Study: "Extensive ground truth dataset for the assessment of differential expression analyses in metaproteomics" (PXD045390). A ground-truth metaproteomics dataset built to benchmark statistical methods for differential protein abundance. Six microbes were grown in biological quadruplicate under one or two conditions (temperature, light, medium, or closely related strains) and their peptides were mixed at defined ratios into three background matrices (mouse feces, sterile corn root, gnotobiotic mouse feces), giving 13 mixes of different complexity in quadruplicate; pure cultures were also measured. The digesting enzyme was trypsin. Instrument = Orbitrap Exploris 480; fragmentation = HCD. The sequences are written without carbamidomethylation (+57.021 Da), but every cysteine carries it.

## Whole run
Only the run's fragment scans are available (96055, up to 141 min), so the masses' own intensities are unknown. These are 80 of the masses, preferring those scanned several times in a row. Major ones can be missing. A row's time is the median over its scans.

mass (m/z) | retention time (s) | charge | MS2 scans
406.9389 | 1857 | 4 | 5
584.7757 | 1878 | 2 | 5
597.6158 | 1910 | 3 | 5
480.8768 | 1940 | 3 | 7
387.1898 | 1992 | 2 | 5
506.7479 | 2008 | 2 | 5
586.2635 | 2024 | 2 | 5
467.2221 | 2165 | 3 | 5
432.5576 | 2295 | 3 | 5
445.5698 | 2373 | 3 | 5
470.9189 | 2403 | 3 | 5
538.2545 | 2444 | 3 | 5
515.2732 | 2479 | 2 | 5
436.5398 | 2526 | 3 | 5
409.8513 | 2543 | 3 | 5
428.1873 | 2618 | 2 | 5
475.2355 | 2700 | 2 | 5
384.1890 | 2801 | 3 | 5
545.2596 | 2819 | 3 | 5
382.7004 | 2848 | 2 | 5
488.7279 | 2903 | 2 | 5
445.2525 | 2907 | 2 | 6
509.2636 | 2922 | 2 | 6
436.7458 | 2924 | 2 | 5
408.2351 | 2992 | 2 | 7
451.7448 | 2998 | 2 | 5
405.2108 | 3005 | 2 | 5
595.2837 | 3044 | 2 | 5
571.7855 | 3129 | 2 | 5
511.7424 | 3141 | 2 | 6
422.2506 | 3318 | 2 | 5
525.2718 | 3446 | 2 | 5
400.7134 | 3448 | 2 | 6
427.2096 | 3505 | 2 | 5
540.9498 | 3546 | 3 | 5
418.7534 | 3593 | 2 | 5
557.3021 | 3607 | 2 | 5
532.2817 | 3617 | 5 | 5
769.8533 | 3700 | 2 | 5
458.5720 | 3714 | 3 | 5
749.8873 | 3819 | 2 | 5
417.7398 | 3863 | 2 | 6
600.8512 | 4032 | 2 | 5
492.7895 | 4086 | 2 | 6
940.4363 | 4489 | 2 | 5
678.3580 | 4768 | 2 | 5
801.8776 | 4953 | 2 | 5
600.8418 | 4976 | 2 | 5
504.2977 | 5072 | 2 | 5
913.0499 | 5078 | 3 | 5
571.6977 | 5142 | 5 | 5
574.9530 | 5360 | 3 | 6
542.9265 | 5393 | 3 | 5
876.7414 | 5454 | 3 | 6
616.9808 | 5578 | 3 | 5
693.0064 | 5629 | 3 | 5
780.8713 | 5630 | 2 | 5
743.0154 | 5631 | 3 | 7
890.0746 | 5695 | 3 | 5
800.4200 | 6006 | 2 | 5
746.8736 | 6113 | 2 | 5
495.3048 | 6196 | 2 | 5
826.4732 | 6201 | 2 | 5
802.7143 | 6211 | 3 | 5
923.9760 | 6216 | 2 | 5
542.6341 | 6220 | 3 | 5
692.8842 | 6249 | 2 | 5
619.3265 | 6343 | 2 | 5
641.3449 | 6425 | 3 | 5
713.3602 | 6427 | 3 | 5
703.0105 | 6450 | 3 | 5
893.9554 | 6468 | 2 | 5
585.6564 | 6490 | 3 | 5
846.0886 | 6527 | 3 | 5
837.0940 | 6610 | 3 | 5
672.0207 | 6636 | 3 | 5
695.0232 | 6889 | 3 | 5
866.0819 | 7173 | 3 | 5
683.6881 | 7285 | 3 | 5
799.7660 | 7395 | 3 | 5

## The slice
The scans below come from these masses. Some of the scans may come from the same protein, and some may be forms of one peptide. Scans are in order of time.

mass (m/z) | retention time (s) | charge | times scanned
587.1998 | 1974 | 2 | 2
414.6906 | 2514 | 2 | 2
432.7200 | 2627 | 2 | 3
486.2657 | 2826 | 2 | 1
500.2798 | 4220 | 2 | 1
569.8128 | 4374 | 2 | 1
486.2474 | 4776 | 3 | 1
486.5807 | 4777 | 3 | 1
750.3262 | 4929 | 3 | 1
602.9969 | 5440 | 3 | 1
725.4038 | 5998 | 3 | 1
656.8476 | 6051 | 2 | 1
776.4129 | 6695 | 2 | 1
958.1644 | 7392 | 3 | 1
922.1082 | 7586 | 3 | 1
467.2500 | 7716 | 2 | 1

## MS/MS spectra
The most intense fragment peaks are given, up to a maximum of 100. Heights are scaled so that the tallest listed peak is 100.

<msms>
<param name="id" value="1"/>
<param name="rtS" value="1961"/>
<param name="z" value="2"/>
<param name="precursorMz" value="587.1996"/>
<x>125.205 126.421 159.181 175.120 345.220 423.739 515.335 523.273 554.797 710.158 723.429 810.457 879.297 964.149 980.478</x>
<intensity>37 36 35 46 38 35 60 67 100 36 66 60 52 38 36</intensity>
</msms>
Peak labels: no assignments
What it could be: none found

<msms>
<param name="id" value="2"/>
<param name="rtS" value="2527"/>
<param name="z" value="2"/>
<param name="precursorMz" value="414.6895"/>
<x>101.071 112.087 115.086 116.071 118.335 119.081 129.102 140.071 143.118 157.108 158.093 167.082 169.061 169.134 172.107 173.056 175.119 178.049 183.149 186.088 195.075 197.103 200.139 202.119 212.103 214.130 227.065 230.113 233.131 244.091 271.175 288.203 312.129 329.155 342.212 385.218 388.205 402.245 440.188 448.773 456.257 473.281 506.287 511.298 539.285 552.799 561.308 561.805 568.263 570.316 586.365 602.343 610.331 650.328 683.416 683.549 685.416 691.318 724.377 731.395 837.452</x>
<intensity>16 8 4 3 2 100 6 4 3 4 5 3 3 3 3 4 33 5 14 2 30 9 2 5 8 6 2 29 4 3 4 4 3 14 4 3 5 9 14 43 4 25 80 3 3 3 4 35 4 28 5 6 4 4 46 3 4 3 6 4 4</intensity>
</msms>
Peak labels: no assignments
What it could be: no reliable match

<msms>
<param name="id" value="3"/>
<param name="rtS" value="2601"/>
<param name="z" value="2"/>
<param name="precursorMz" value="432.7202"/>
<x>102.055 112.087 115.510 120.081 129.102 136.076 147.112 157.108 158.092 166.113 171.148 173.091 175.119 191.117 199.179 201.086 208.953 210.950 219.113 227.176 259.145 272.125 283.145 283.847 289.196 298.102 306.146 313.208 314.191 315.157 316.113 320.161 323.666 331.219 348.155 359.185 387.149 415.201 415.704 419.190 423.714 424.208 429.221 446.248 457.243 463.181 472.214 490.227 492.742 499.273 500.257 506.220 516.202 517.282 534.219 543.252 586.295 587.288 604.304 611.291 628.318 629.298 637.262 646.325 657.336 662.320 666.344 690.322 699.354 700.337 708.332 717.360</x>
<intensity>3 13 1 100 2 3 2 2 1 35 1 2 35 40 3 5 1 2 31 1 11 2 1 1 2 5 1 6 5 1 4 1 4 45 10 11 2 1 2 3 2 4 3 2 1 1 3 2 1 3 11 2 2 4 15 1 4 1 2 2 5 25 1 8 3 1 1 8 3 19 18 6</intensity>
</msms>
Peak labels: no assignments
What it could be: none found

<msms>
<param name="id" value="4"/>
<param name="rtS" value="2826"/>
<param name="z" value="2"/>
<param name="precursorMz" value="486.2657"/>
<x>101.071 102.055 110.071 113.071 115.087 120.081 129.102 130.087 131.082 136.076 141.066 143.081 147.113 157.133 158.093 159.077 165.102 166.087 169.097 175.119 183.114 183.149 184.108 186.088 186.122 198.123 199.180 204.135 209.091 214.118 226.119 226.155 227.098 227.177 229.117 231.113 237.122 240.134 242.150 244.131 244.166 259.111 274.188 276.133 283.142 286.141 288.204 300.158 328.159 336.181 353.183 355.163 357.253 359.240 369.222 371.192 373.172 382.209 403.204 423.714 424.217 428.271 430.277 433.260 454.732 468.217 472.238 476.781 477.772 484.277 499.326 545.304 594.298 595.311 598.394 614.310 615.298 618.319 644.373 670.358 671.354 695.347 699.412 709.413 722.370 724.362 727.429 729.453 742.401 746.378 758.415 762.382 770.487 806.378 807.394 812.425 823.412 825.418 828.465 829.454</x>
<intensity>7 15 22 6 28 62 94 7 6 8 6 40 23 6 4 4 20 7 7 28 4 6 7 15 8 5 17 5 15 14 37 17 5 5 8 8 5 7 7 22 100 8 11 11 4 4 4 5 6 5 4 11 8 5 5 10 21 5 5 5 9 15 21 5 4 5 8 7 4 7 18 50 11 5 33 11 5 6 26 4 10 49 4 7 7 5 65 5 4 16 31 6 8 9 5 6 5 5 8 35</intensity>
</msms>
Peak labels:
y5	545.304
b2	143.081
y8	829.454
y7	758.415
a2	115.087
y1	175.119
y6	644.373
y4	430.277
b3	214.118
internal DAAI	371.192
a3	186.122
y8-NH3	812.425
b4	328.159
y3	359.240
y1-NH3	158.093
internal VDA	286.141
y2	288.204
What it could be: {"AAANVDAAIR": "high, 99%"}

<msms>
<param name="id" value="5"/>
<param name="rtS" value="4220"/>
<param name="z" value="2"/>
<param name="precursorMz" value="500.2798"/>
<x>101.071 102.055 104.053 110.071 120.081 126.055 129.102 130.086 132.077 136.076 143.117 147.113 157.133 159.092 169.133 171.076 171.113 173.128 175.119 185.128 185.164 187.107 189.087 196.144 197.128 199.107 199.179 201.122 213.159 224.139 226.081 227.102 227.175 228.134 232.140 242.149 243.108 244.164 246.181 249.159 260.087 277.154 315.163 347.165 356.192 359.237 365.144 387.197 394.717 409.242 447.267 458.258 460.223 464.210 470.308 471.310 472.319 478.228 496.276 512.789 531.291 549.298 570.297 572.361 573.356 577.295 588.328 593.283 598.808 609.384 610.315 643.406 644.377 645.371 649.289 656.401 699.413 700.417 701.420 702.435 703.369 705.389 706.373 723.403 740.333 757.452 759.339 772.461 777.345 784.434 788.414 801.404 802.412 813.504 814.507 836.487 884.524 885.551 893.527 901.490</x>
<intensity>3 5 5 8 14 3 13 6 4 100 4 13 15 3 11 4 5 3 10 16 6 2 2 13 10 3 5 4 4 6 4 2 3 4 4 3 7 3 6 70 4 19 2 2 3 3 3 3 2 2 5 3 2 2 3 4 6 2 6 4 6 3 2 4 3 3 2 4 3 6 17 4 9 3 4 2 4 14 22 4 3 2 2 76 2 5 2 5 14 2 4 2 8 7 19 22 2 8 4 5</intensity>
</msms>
Peak labels:
immonium Y	136.076
y6	723.403
a2	249.159
y7	836.487
b2	277.154
y5	610.315
y1-H2O	129.102
y1	147.113
y4	496.276
y1-NH3	130.086
y2	246.181
internal LL-CO	199.179
internal LN	228.134
internal LL	227.175
internal NSY	365.144
y6-NH3	706.373
internal NSYV	464.210
internal LNSY	478.228
y3	409.242
y6-H2O	705.389
What it could be: {"YLLNSYVK": "high, 99%"}

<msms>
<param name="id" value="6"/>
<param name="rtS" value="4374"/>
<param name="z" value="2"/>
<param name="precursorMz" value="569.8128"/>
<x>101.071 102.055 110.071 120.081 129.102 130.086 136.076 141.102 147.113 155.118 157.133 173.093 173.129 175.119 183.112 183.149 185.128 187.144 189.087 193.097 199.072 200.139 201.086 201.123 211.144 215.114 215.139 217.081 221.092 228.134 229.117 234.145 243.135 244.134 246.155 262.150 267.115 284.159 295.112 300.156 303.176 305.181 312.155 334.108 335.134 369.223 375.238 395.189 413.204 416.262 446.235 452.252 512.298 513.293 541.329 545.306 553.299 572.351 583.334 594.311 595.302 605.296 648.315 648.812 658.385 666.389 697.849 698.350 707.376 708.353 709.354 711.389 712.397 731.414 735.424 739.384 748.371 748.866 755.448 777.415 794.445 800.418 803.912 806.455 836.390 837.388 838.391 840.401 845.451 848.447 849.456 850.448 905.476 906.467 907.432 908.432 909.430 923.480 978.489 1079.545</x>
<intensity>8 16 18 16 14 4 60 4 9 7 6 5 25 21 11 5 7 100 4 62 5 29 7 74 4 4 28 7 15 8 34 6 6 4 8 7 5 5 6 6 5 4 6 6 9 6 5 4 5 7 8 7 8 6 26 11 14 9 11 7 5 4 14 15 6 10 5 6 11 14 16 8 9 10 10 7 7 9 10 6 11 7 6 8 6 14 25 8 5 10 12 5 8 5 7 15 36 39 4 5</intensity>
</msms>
Peak labels: no assignments
What it could be: none found
Several fragments fit a peptide of similar m/z: TIEQLTFASK/2 at m/z 569.31, with y1 147.113, b2 215.139, y2 234.145, y3 305.181, y4 452.252, y5 553.299, y7 794.445, y8 923.480

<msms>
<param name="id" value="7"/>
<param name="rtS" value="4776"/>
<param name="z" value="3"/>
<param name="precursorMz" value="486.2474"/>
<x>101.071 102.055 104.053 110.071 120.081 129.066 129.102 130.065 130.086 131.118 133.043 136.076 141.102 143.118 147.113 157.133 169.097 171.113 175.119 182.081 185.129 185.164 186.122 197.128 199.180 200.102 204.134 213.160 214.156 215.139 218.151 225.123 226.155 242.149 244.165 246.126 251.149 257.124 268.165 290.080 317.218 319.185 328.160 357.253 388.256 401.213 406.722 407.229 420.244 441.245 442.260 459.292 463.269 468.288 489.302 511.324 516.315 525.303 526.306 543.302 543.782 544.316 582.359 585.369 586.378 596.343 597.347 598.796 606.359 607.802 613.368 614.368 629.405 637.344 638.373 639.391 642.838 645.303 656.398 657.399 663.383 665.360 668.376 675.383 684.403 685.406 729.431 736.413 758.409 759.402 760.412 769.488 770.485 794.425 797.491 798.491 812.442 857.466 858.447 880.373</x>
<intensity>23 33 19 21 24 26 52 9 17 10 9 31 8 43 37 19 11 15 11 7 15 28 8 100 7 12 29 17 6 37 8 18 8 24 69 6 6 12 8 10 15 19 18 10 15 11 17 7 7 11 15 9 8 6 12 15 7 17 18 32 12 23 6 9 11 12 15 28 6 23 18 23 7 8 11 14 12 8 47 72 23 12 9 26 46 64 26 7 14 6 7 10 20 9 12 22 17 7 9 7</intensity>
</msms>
Peak labels:
y1-H2O	129.102
a2	215.139
y1	147.113
a1	102.055
y2	204.134
y10-H2O^2+	598.796
y6	675.383
y10^2+	607.802
immonium H	110.071
b2-H2O	225.123
y1-NH3	130.086
y7	812.442
y7^2+	406.722
y4	388.256
y3	317.218
y5	489.302
immonium C(cam)	133.043
y7-H2O	794.425
y8^2+	463.269
y2-H2O	186.122
What it could be: {"EIECLHWTALGK": "high, 99%"}
Apparently also in the isolation window: KAEITLLAQQLPK/3 at m/z 484.96, with y2 244.165, y5 613.368, b6 656.398, y6 684.403, y7 797.491

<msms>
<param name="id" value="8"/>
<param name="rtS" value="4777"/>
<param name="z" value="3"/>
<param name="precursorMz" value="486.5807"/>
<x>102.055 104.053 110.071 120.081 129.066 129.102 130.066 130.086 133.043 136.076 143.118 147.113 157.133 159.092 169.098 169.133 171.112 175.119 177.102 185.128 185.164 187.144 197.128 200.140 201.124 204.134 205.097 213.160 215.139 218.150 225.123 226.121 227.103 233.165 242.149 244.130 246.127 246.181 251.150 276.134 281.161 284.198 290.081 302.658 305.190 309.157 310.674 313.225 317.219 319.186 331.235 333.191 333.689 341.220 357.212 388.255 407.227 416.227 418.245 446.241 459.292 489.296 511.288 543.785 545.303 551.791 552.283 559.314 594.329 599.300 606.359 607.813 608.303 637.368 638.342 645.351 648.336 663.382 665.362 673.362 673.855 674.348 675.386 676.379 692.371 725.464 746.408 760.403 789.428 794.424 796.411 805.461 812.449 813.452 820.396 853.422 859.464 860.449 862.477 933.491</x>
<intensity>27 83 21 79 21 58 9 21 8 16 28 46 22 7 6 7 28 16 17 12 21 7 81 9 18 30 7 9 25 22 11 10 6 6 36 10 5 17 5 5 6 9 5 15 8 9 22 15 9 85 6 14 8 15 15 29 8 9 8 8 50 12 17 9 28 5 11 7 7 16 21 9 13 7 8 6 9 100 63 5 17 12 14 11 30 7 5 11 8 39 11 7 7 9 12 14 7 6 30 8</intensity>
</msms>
Peak labels:
y1-H2O	129.102
y1	147.113
y7-H2O	794.424
y2	204.134
y4	388.255
a1	102.055
a2	215.139
y1-NH3	130.086
immonium H	110.071
y10-NH3^2+	599.300
y6	675.386
y5	489.296
b2-H2O	225.123
y7 iso1	813.452
y10^2+	607.813
y3	317.219
immonium C(cam)	133.043
y7	812.449
immonium W	159.092
What it could be: {"EIECLHWTALGK with an M+1 precursor": "high, 99%"}

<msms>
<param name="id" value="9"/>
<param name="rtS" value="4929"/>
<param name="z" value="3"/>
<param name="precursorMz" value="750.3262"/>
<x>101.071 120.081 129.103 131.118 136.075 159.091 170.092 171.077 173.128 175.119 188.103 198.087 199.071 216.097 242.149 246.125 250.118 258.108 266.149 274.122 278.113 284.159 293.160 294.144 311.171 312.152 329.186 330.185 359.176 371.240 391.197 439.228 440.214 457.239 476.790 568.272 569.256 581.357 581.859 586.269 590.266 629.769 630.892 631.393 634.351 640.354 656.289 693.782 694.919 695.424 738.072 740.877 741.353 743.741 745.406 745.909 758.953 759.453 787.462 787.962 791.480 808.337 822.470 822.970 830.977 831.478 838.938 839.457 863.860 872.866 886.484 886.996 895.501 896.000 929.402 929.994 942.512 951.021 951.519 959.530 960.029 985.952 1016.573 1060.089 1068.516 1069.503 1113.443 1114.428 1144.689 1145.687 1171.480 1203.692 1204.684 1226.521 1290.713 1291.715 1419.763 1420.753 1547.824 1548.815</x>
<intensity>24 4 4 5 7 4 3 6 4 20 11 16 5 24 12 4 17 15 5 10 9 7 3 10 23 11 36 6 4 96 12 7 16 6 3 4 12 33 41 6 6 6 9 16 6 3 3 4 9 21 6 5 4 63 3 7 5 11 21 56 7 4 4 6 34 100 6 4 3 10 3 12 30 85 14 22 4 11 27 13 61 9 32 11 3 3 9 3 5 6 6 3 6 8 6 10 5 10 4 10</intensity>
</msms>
Peak labels: no assignments
What it could be: unassigned

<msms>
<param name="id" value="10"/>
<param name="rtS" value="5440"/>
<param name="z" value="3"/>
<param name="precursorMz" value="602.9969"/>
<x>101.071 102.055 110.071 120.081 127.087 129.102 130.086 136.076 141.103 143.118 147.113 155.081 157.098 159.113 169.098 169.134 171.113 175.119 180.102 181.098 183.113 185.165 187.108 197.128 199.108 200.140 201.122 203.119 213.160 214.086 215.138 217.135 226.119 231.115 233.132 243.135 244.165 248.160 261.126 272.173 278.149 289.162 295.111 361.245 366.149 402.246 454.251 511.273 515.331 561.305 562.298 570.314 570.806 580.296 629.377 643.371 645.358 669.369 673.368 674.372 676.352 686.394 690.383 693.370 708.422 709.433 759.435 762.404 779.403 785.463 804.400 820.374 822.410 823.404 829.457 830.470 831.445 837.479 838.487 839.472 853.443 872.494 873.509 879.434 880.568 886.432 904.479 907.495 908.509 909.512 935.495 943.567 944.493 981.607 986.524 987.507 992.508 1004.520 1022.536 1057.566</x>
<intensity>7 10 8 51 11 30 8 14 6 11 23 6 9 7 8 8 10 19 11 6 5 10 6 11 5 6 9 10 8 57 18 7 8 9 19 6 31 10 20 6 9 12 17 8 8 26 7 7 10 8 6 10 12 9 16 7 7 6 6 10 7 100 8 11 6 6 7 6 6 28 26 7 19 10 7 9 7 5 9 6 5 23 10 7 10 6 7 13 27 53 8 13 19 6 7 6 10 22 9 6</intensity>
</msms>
Peak labels:
y6	686.394
y7	785.463
y3	402.246
b8-H2O	804.400
y8	872.494
b10-H2O	1004.520
b8	822.410
y1	175.119
a2	215.138
y5	629.377
a9	907.495
y2	289.162
a1	102.055
y4	515.331
b10	1022.536
y16-H2O^2+	830.470
b9	935.495
immonium H	110.071
b11^2+	561.305
immonium Q	101.071
b2	243.135
y6-NH3	669.369
b5-H2O	562.298
y16^2+	839.472
What it could be: {"ELSLHGGQLSVGNLINR": "high, 99%"}

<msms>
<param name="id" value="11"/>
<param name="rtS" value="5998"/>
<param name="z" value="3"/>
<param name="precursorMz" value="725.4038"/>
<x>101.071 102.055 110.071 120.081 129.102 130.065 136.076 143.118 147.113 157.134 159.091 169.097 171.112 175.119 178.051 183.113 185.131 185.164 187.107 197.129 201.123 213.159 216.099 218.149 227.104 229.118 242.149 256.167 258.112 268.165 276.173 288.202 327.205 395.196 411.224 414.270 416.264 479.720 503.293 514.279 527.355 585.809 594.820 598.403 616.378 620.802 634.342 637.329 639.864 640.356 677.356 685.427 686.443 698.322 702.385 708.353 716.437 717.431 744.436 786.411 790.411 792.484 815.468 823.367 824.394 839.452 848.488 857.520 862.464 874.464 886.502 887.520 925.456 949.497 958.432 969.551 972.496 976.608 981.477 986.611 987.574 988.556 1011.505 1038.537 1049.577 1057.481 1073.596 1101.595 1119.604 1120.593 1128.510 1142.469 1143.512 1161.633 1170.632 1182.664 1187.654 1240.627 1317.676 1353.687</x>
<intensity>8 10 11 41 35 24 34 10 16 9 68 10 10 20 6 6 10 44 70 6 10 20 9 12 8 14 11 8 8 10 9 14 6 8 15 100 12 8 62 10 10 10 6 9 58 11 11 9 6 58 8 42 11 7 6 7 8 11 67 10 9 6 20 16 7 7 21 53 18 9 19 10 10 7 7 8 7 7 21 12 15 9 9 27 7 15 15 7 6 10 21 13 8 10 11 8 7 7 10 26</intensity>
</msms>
Peak labels:
y6	744.436
y4	503.293
y5	616.378
y7	857.520
immonium F	120.081
y1	175.119
b7	815.468
b8	886.502
y9	1073.596
y2	288.202
b2	229.118
y3	416.264
a2	201.123
b11-H2O^2+	585.809
immonium E	102.055
b12	1317.676
b9-H2O	969.551
immonium Q	101.071
y10	1187.654
b10	1101.595
internal KPT	327.205
b6	702.385
b11^2+	594.820
What it could be: {"LDFKPTIATNSELQLSQIR": "fairly high, 90%"}

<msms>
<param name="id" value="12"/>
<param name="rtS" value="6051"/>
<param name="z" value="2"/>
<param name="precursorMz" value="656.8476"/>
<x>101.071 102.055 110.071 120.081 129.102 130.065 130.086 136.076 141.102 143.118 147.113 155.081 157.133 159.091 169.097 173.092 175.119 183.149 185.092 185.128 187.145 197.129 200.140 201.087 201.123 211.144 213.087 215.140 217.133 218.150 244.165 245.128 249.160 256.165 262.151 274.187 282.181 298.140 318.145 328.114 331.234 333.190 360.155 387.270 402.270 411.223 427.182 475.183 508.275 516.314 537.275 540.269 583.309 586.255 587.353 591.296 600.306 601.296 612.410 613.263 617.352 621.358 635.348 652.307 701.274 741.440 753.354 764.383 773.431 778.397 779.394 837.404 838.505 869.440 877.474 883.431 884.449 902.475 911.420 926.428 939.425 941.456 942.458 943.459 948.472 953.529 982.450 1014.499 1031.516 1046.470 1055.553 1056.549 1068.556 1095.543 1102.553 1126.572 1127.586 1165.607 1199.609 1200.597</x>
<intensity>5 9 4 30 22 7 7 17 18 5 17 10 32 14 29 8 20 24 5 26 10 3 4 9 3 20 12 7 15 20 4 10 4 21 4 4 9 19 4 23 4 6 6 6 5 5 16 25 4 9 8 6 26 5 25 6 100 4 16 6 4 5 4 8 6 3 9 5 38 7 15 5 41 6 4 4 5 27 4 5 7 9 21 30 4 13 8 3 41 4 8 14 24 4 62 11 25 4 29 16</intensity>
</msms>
Peak labels:
y10^2+	600.306
y9	1102.553
y8	1031.516
y6	773.431
y10	1199.609
y7	902.475
y5	587.353
a2	183.149
b2	211.144
y1	175.119
internal PAE	298.140
internal PAEE	427.182
immonium W	159.091
immonium E	102.055
y4	516.314
b3	282.181
y3	387.270
b5	540.269
y10-H2O^2+	591.296
internal PAEEW	613.263
b4	411.223
b8	926.428
y2	274.187
y8-NH3	1014.499
What it could be: {"IPAEEWAELVR": "high, 99%"}

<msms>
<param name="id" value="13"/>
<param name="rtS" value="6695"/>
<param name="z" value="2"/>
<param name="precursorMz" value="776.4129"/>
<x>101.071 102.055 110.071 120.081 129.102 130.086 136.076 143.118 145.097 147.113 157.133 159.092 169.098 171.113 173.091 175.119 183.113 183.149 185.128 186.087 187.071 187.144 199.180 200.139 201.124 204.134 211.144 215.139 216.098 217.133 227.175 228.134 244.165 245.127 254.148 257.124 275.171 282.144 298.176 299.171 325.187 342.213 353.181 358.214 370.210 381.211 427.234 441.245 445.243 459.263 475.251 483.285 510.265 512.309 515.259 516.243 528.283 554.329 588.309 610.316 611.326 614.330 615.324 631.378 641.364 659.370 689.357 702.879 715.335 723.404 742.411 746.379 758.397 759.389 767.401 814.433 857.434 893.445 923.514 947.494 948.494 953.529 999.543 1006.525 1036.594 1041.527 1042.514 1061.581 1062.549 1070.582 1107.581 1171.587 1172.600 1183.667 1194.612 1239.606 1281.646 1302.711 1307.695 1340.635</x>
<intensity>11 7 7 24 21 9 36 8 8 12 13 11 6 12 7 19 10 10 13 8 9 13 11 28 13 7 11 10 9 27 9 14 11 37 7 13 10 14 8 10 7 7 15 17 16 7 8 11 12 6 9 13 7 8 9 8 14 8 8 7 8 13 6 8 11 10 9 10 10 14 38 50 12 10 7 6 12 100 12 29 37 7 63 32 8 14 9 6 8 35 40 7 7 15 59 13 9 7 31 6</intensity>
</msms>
Peak labels:
y8	893.445
y11	1194.612
y7	746.379
y10	1107.581
b2	245.127
y9	1006.525
y12	1307.695
a2	217.133
immonium F	120.081
y1	175.119
b3	358.214
b5-H2O	528.283
b4	445.243
b6-H2O	641.364
b6	659.370
y13^2+	702.879
y6	689.357
b4-H2O	427.234
y5	588.309
internal PLS	298.176
a6	631.378
internal PLSTI	512.309
immonium E	102.055
precursor-H2O^2+	767.401
y4	459.263
What it could be: {"FPLSTIFGTEANVR": "high, 99%"}

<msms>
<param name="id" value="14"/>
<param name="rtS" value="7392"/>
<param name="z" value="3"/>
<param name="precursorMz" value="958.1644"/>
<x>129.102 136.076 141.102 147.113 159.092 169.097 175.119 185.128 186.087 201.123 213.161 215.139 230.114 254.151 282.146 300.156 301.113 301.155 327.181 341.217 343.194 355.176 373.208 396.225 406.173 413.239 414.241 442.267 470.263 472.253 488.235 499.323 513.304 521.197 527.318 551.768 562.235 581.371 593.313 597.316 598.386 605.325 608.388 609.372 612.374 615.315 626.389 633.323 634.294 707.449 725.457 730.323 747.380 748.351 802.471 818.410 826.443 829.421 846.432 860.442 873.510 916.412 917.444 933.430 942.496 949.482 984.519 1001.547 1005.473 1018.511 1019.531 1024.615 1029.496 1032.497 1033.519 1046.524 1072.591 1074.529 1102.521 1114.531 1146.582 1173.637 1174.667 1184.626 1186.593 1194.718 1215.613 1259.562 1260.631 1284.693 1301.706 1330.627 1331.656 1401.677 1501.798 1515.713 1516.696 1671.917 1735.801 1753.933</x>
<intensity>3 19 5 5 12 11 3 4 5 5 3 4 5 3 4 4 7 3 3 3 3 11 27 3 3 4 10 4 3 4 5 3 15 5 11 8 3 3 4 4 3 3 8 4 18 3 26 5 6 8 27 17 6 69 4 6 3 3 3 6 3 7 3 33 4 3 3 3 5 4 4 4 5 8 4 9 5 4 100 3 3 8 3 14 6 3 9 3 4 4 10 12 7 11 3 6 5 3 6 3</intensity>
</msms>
Peak labels:
y9	1102.521
y6	748.351
b7	725.457
y3	373.208
b6	626.389
immonium Y	136.076
internal PAWPYD	730.323
immonium W	159.092
y11	1330.627
internal PA	169.097
internal PAW	355.176
b5	527.318
y12	1401.677
b4	414.241
y10	1215.613
y9^2+	551.768
b7-H2O	707.449
b6-H2O	608.388
internal NAD	301.113
y7-H2O	916.412
y13	1515.713
y15	1735.801
y1	147.113
internal TQ	230.114
internal PTTIGY	633.323
internal PA-CO	141.102
y4	488.235
y8	1005.473
internal NA	186.087
b6-NH3	609.372
internal PTT	300.156
b2	185.128
y19^2+	1074.529
internal TI	215.139
internal PTTI	413.239
internal TQLV	442.267
internal PTT-H2O	282.146
b10	1024.615
a5	499.323
internal QLV	341.217
internal GYNA	406.173
y1-H2O	129.102
internal WPYD	562.235
b12	1194.718
internal PTTIG	470.263
internal LV	213.161
b4-H2O	396.225
b17-NH3	1753.933
What it could be: {"IATQLVVPTTIGYNADIPAWPYDPEK": "high, 99%"}

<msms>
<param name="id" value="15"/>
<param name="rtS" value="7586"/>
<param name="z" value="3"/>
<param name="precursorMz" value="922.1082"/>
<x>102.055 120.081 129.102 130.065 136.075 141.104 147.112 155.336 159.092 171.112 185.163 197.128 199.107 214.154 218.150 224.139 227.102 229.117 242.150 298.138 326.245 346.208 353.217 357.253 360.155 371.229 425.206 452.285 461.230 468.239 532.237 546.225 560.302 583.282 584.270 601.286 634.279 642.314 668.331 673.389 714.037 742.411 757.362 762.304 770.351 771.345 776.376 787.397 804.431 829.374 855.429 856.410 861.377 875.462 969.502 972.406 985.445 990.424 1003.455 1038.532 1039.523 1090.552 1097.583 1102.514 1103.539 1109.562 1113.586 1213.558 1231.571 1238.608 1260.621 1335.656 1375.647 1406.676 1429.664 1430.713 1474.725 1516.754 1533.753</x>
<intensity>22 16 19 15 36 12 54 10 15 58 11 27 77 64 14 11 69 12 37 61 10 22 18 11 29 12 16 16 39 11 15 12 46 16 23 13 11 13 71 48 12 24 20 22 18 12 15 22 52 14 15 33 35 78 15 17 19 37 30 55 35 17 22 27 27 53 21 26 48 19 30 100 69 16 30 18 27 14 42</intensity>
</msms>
Peak labels:
y12	1335.656
y8	875.462
internal PT	199.107
y12^2+	668.331
internal EP	227.102
a2	214.154
internal PEA	298.138
internal PT-CO	171.112
y9	1038.532
y1	147.112
y10	1109.562
y7	804.431
y6	673.389
b10	1231.571
y5	560.302
y14	1533.753
y4	461.230
b2	242.150
immonium Y	136.075
b7-H2O	856.410
b8	1003.455
b12	1429.664
internal PFD	360.155
b9	1102.514
y21^2+	1213.558
b5-NH3	584.270
internal PFDWSE	762.304
y3	346.208
y7-NH3	787.397
immonium E	102.055
y11	1238.608
b8-H2O	985.445
y1-H2O	129.102
b6-NH3	770.351
b5-H2O	583.282
immonium F	120.081
internal PEAYA	532.237
immonium W	159.092
y14-NH3	1516.754
internal EV	229.117
b2-H2O	224.139
What it could be: {"QLPFDWSEVEPTPEAYAMLVDAQK": "high, 99%"}
Apparently also in the isolation window: VGLTVDYQIVDNFYAK/2 at m/z 922.98, with y2 218.150, b4 371.229, y8 969.502, y10 1260.621, y11 1375.647, y12 1474.725

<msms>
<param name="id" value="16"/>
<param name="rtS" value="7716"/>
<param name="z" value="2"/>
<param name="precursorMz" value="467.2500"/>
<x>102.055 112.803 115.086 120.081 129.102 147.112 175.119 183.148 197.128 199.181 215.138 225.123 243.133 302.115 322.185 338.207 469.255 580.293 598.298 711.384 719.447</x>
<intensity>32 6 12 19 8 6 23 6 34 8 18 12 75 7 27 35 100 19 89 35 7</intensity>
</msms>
Peak labels: no assignments
What it could be: none found

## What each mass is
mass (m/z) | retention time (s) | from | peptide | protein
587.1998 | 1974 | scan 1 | unassigned | -
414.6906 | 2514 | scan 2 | unassigned | -
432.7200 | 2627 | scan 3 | unassigned | -
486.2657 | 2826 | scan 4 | AAANVDAAIR | bisR
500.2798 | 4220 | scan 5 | YLLNSYVK | bisR
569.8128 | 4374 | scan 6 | unassigned | -
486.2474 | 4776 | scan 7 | EIECLHWTALGK | bisR
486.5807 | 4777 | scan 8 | EIECLHWTALGK with an M+1 precursor | bisR
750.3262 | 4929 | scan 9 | unassigned | -
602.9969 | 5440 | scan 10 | ELSLHGGQLSVGNLINR | Polymerase beta nucleotidyltransferase domain-containing protein (Q1MKB5)
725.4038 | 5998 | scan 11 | LDFKPTIATNSELQLSQIR | Exported substrate binding protein (Q1M4M7)
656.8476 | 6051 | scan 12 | IPAEEWAELVR | bisR
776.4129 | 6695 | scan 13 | FPLSTIFGTEANVR | Polymerase beta nucleotidyltransferase domain-containing protein (Q1MKB5)
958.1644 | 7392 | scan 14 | IATQLVVPTTIGYNADIPAWPYDPEK | Exported substrate binding protein (Q1M4M7)
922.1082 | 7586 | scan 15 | QLPFDWSEVEPTPEAYAMLVDAQK | bisR
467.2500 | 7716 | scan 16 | unassigned | -

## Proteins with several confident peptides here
- Scans 4, 5, 7, 8, 12 and 15: 5 peptides of AHL-dependent transcriptional regulator (bisR, Q1MDW2, Rhizobium johnstonii). These scans cover residues 19-28, 68-75, 87-110, 138-148 and 183-194 of its 241 residues.
- Scans 10 and 13: 2 peptides of Polymerase beta nucleotidyltransferase domain-containing protein (RL1094, Q1MKB5, Rhizobium johnstonii). These scans cover residues 12-25 and 29-45 of its 212 residues.
- Scans 11 and 14: 2 peptides of Exported substrate binding protein (pRL120232, Q1M4M7, Rhizobium johnstonii). These scans cover residues 303-328 and 486-504 of its 506 residues.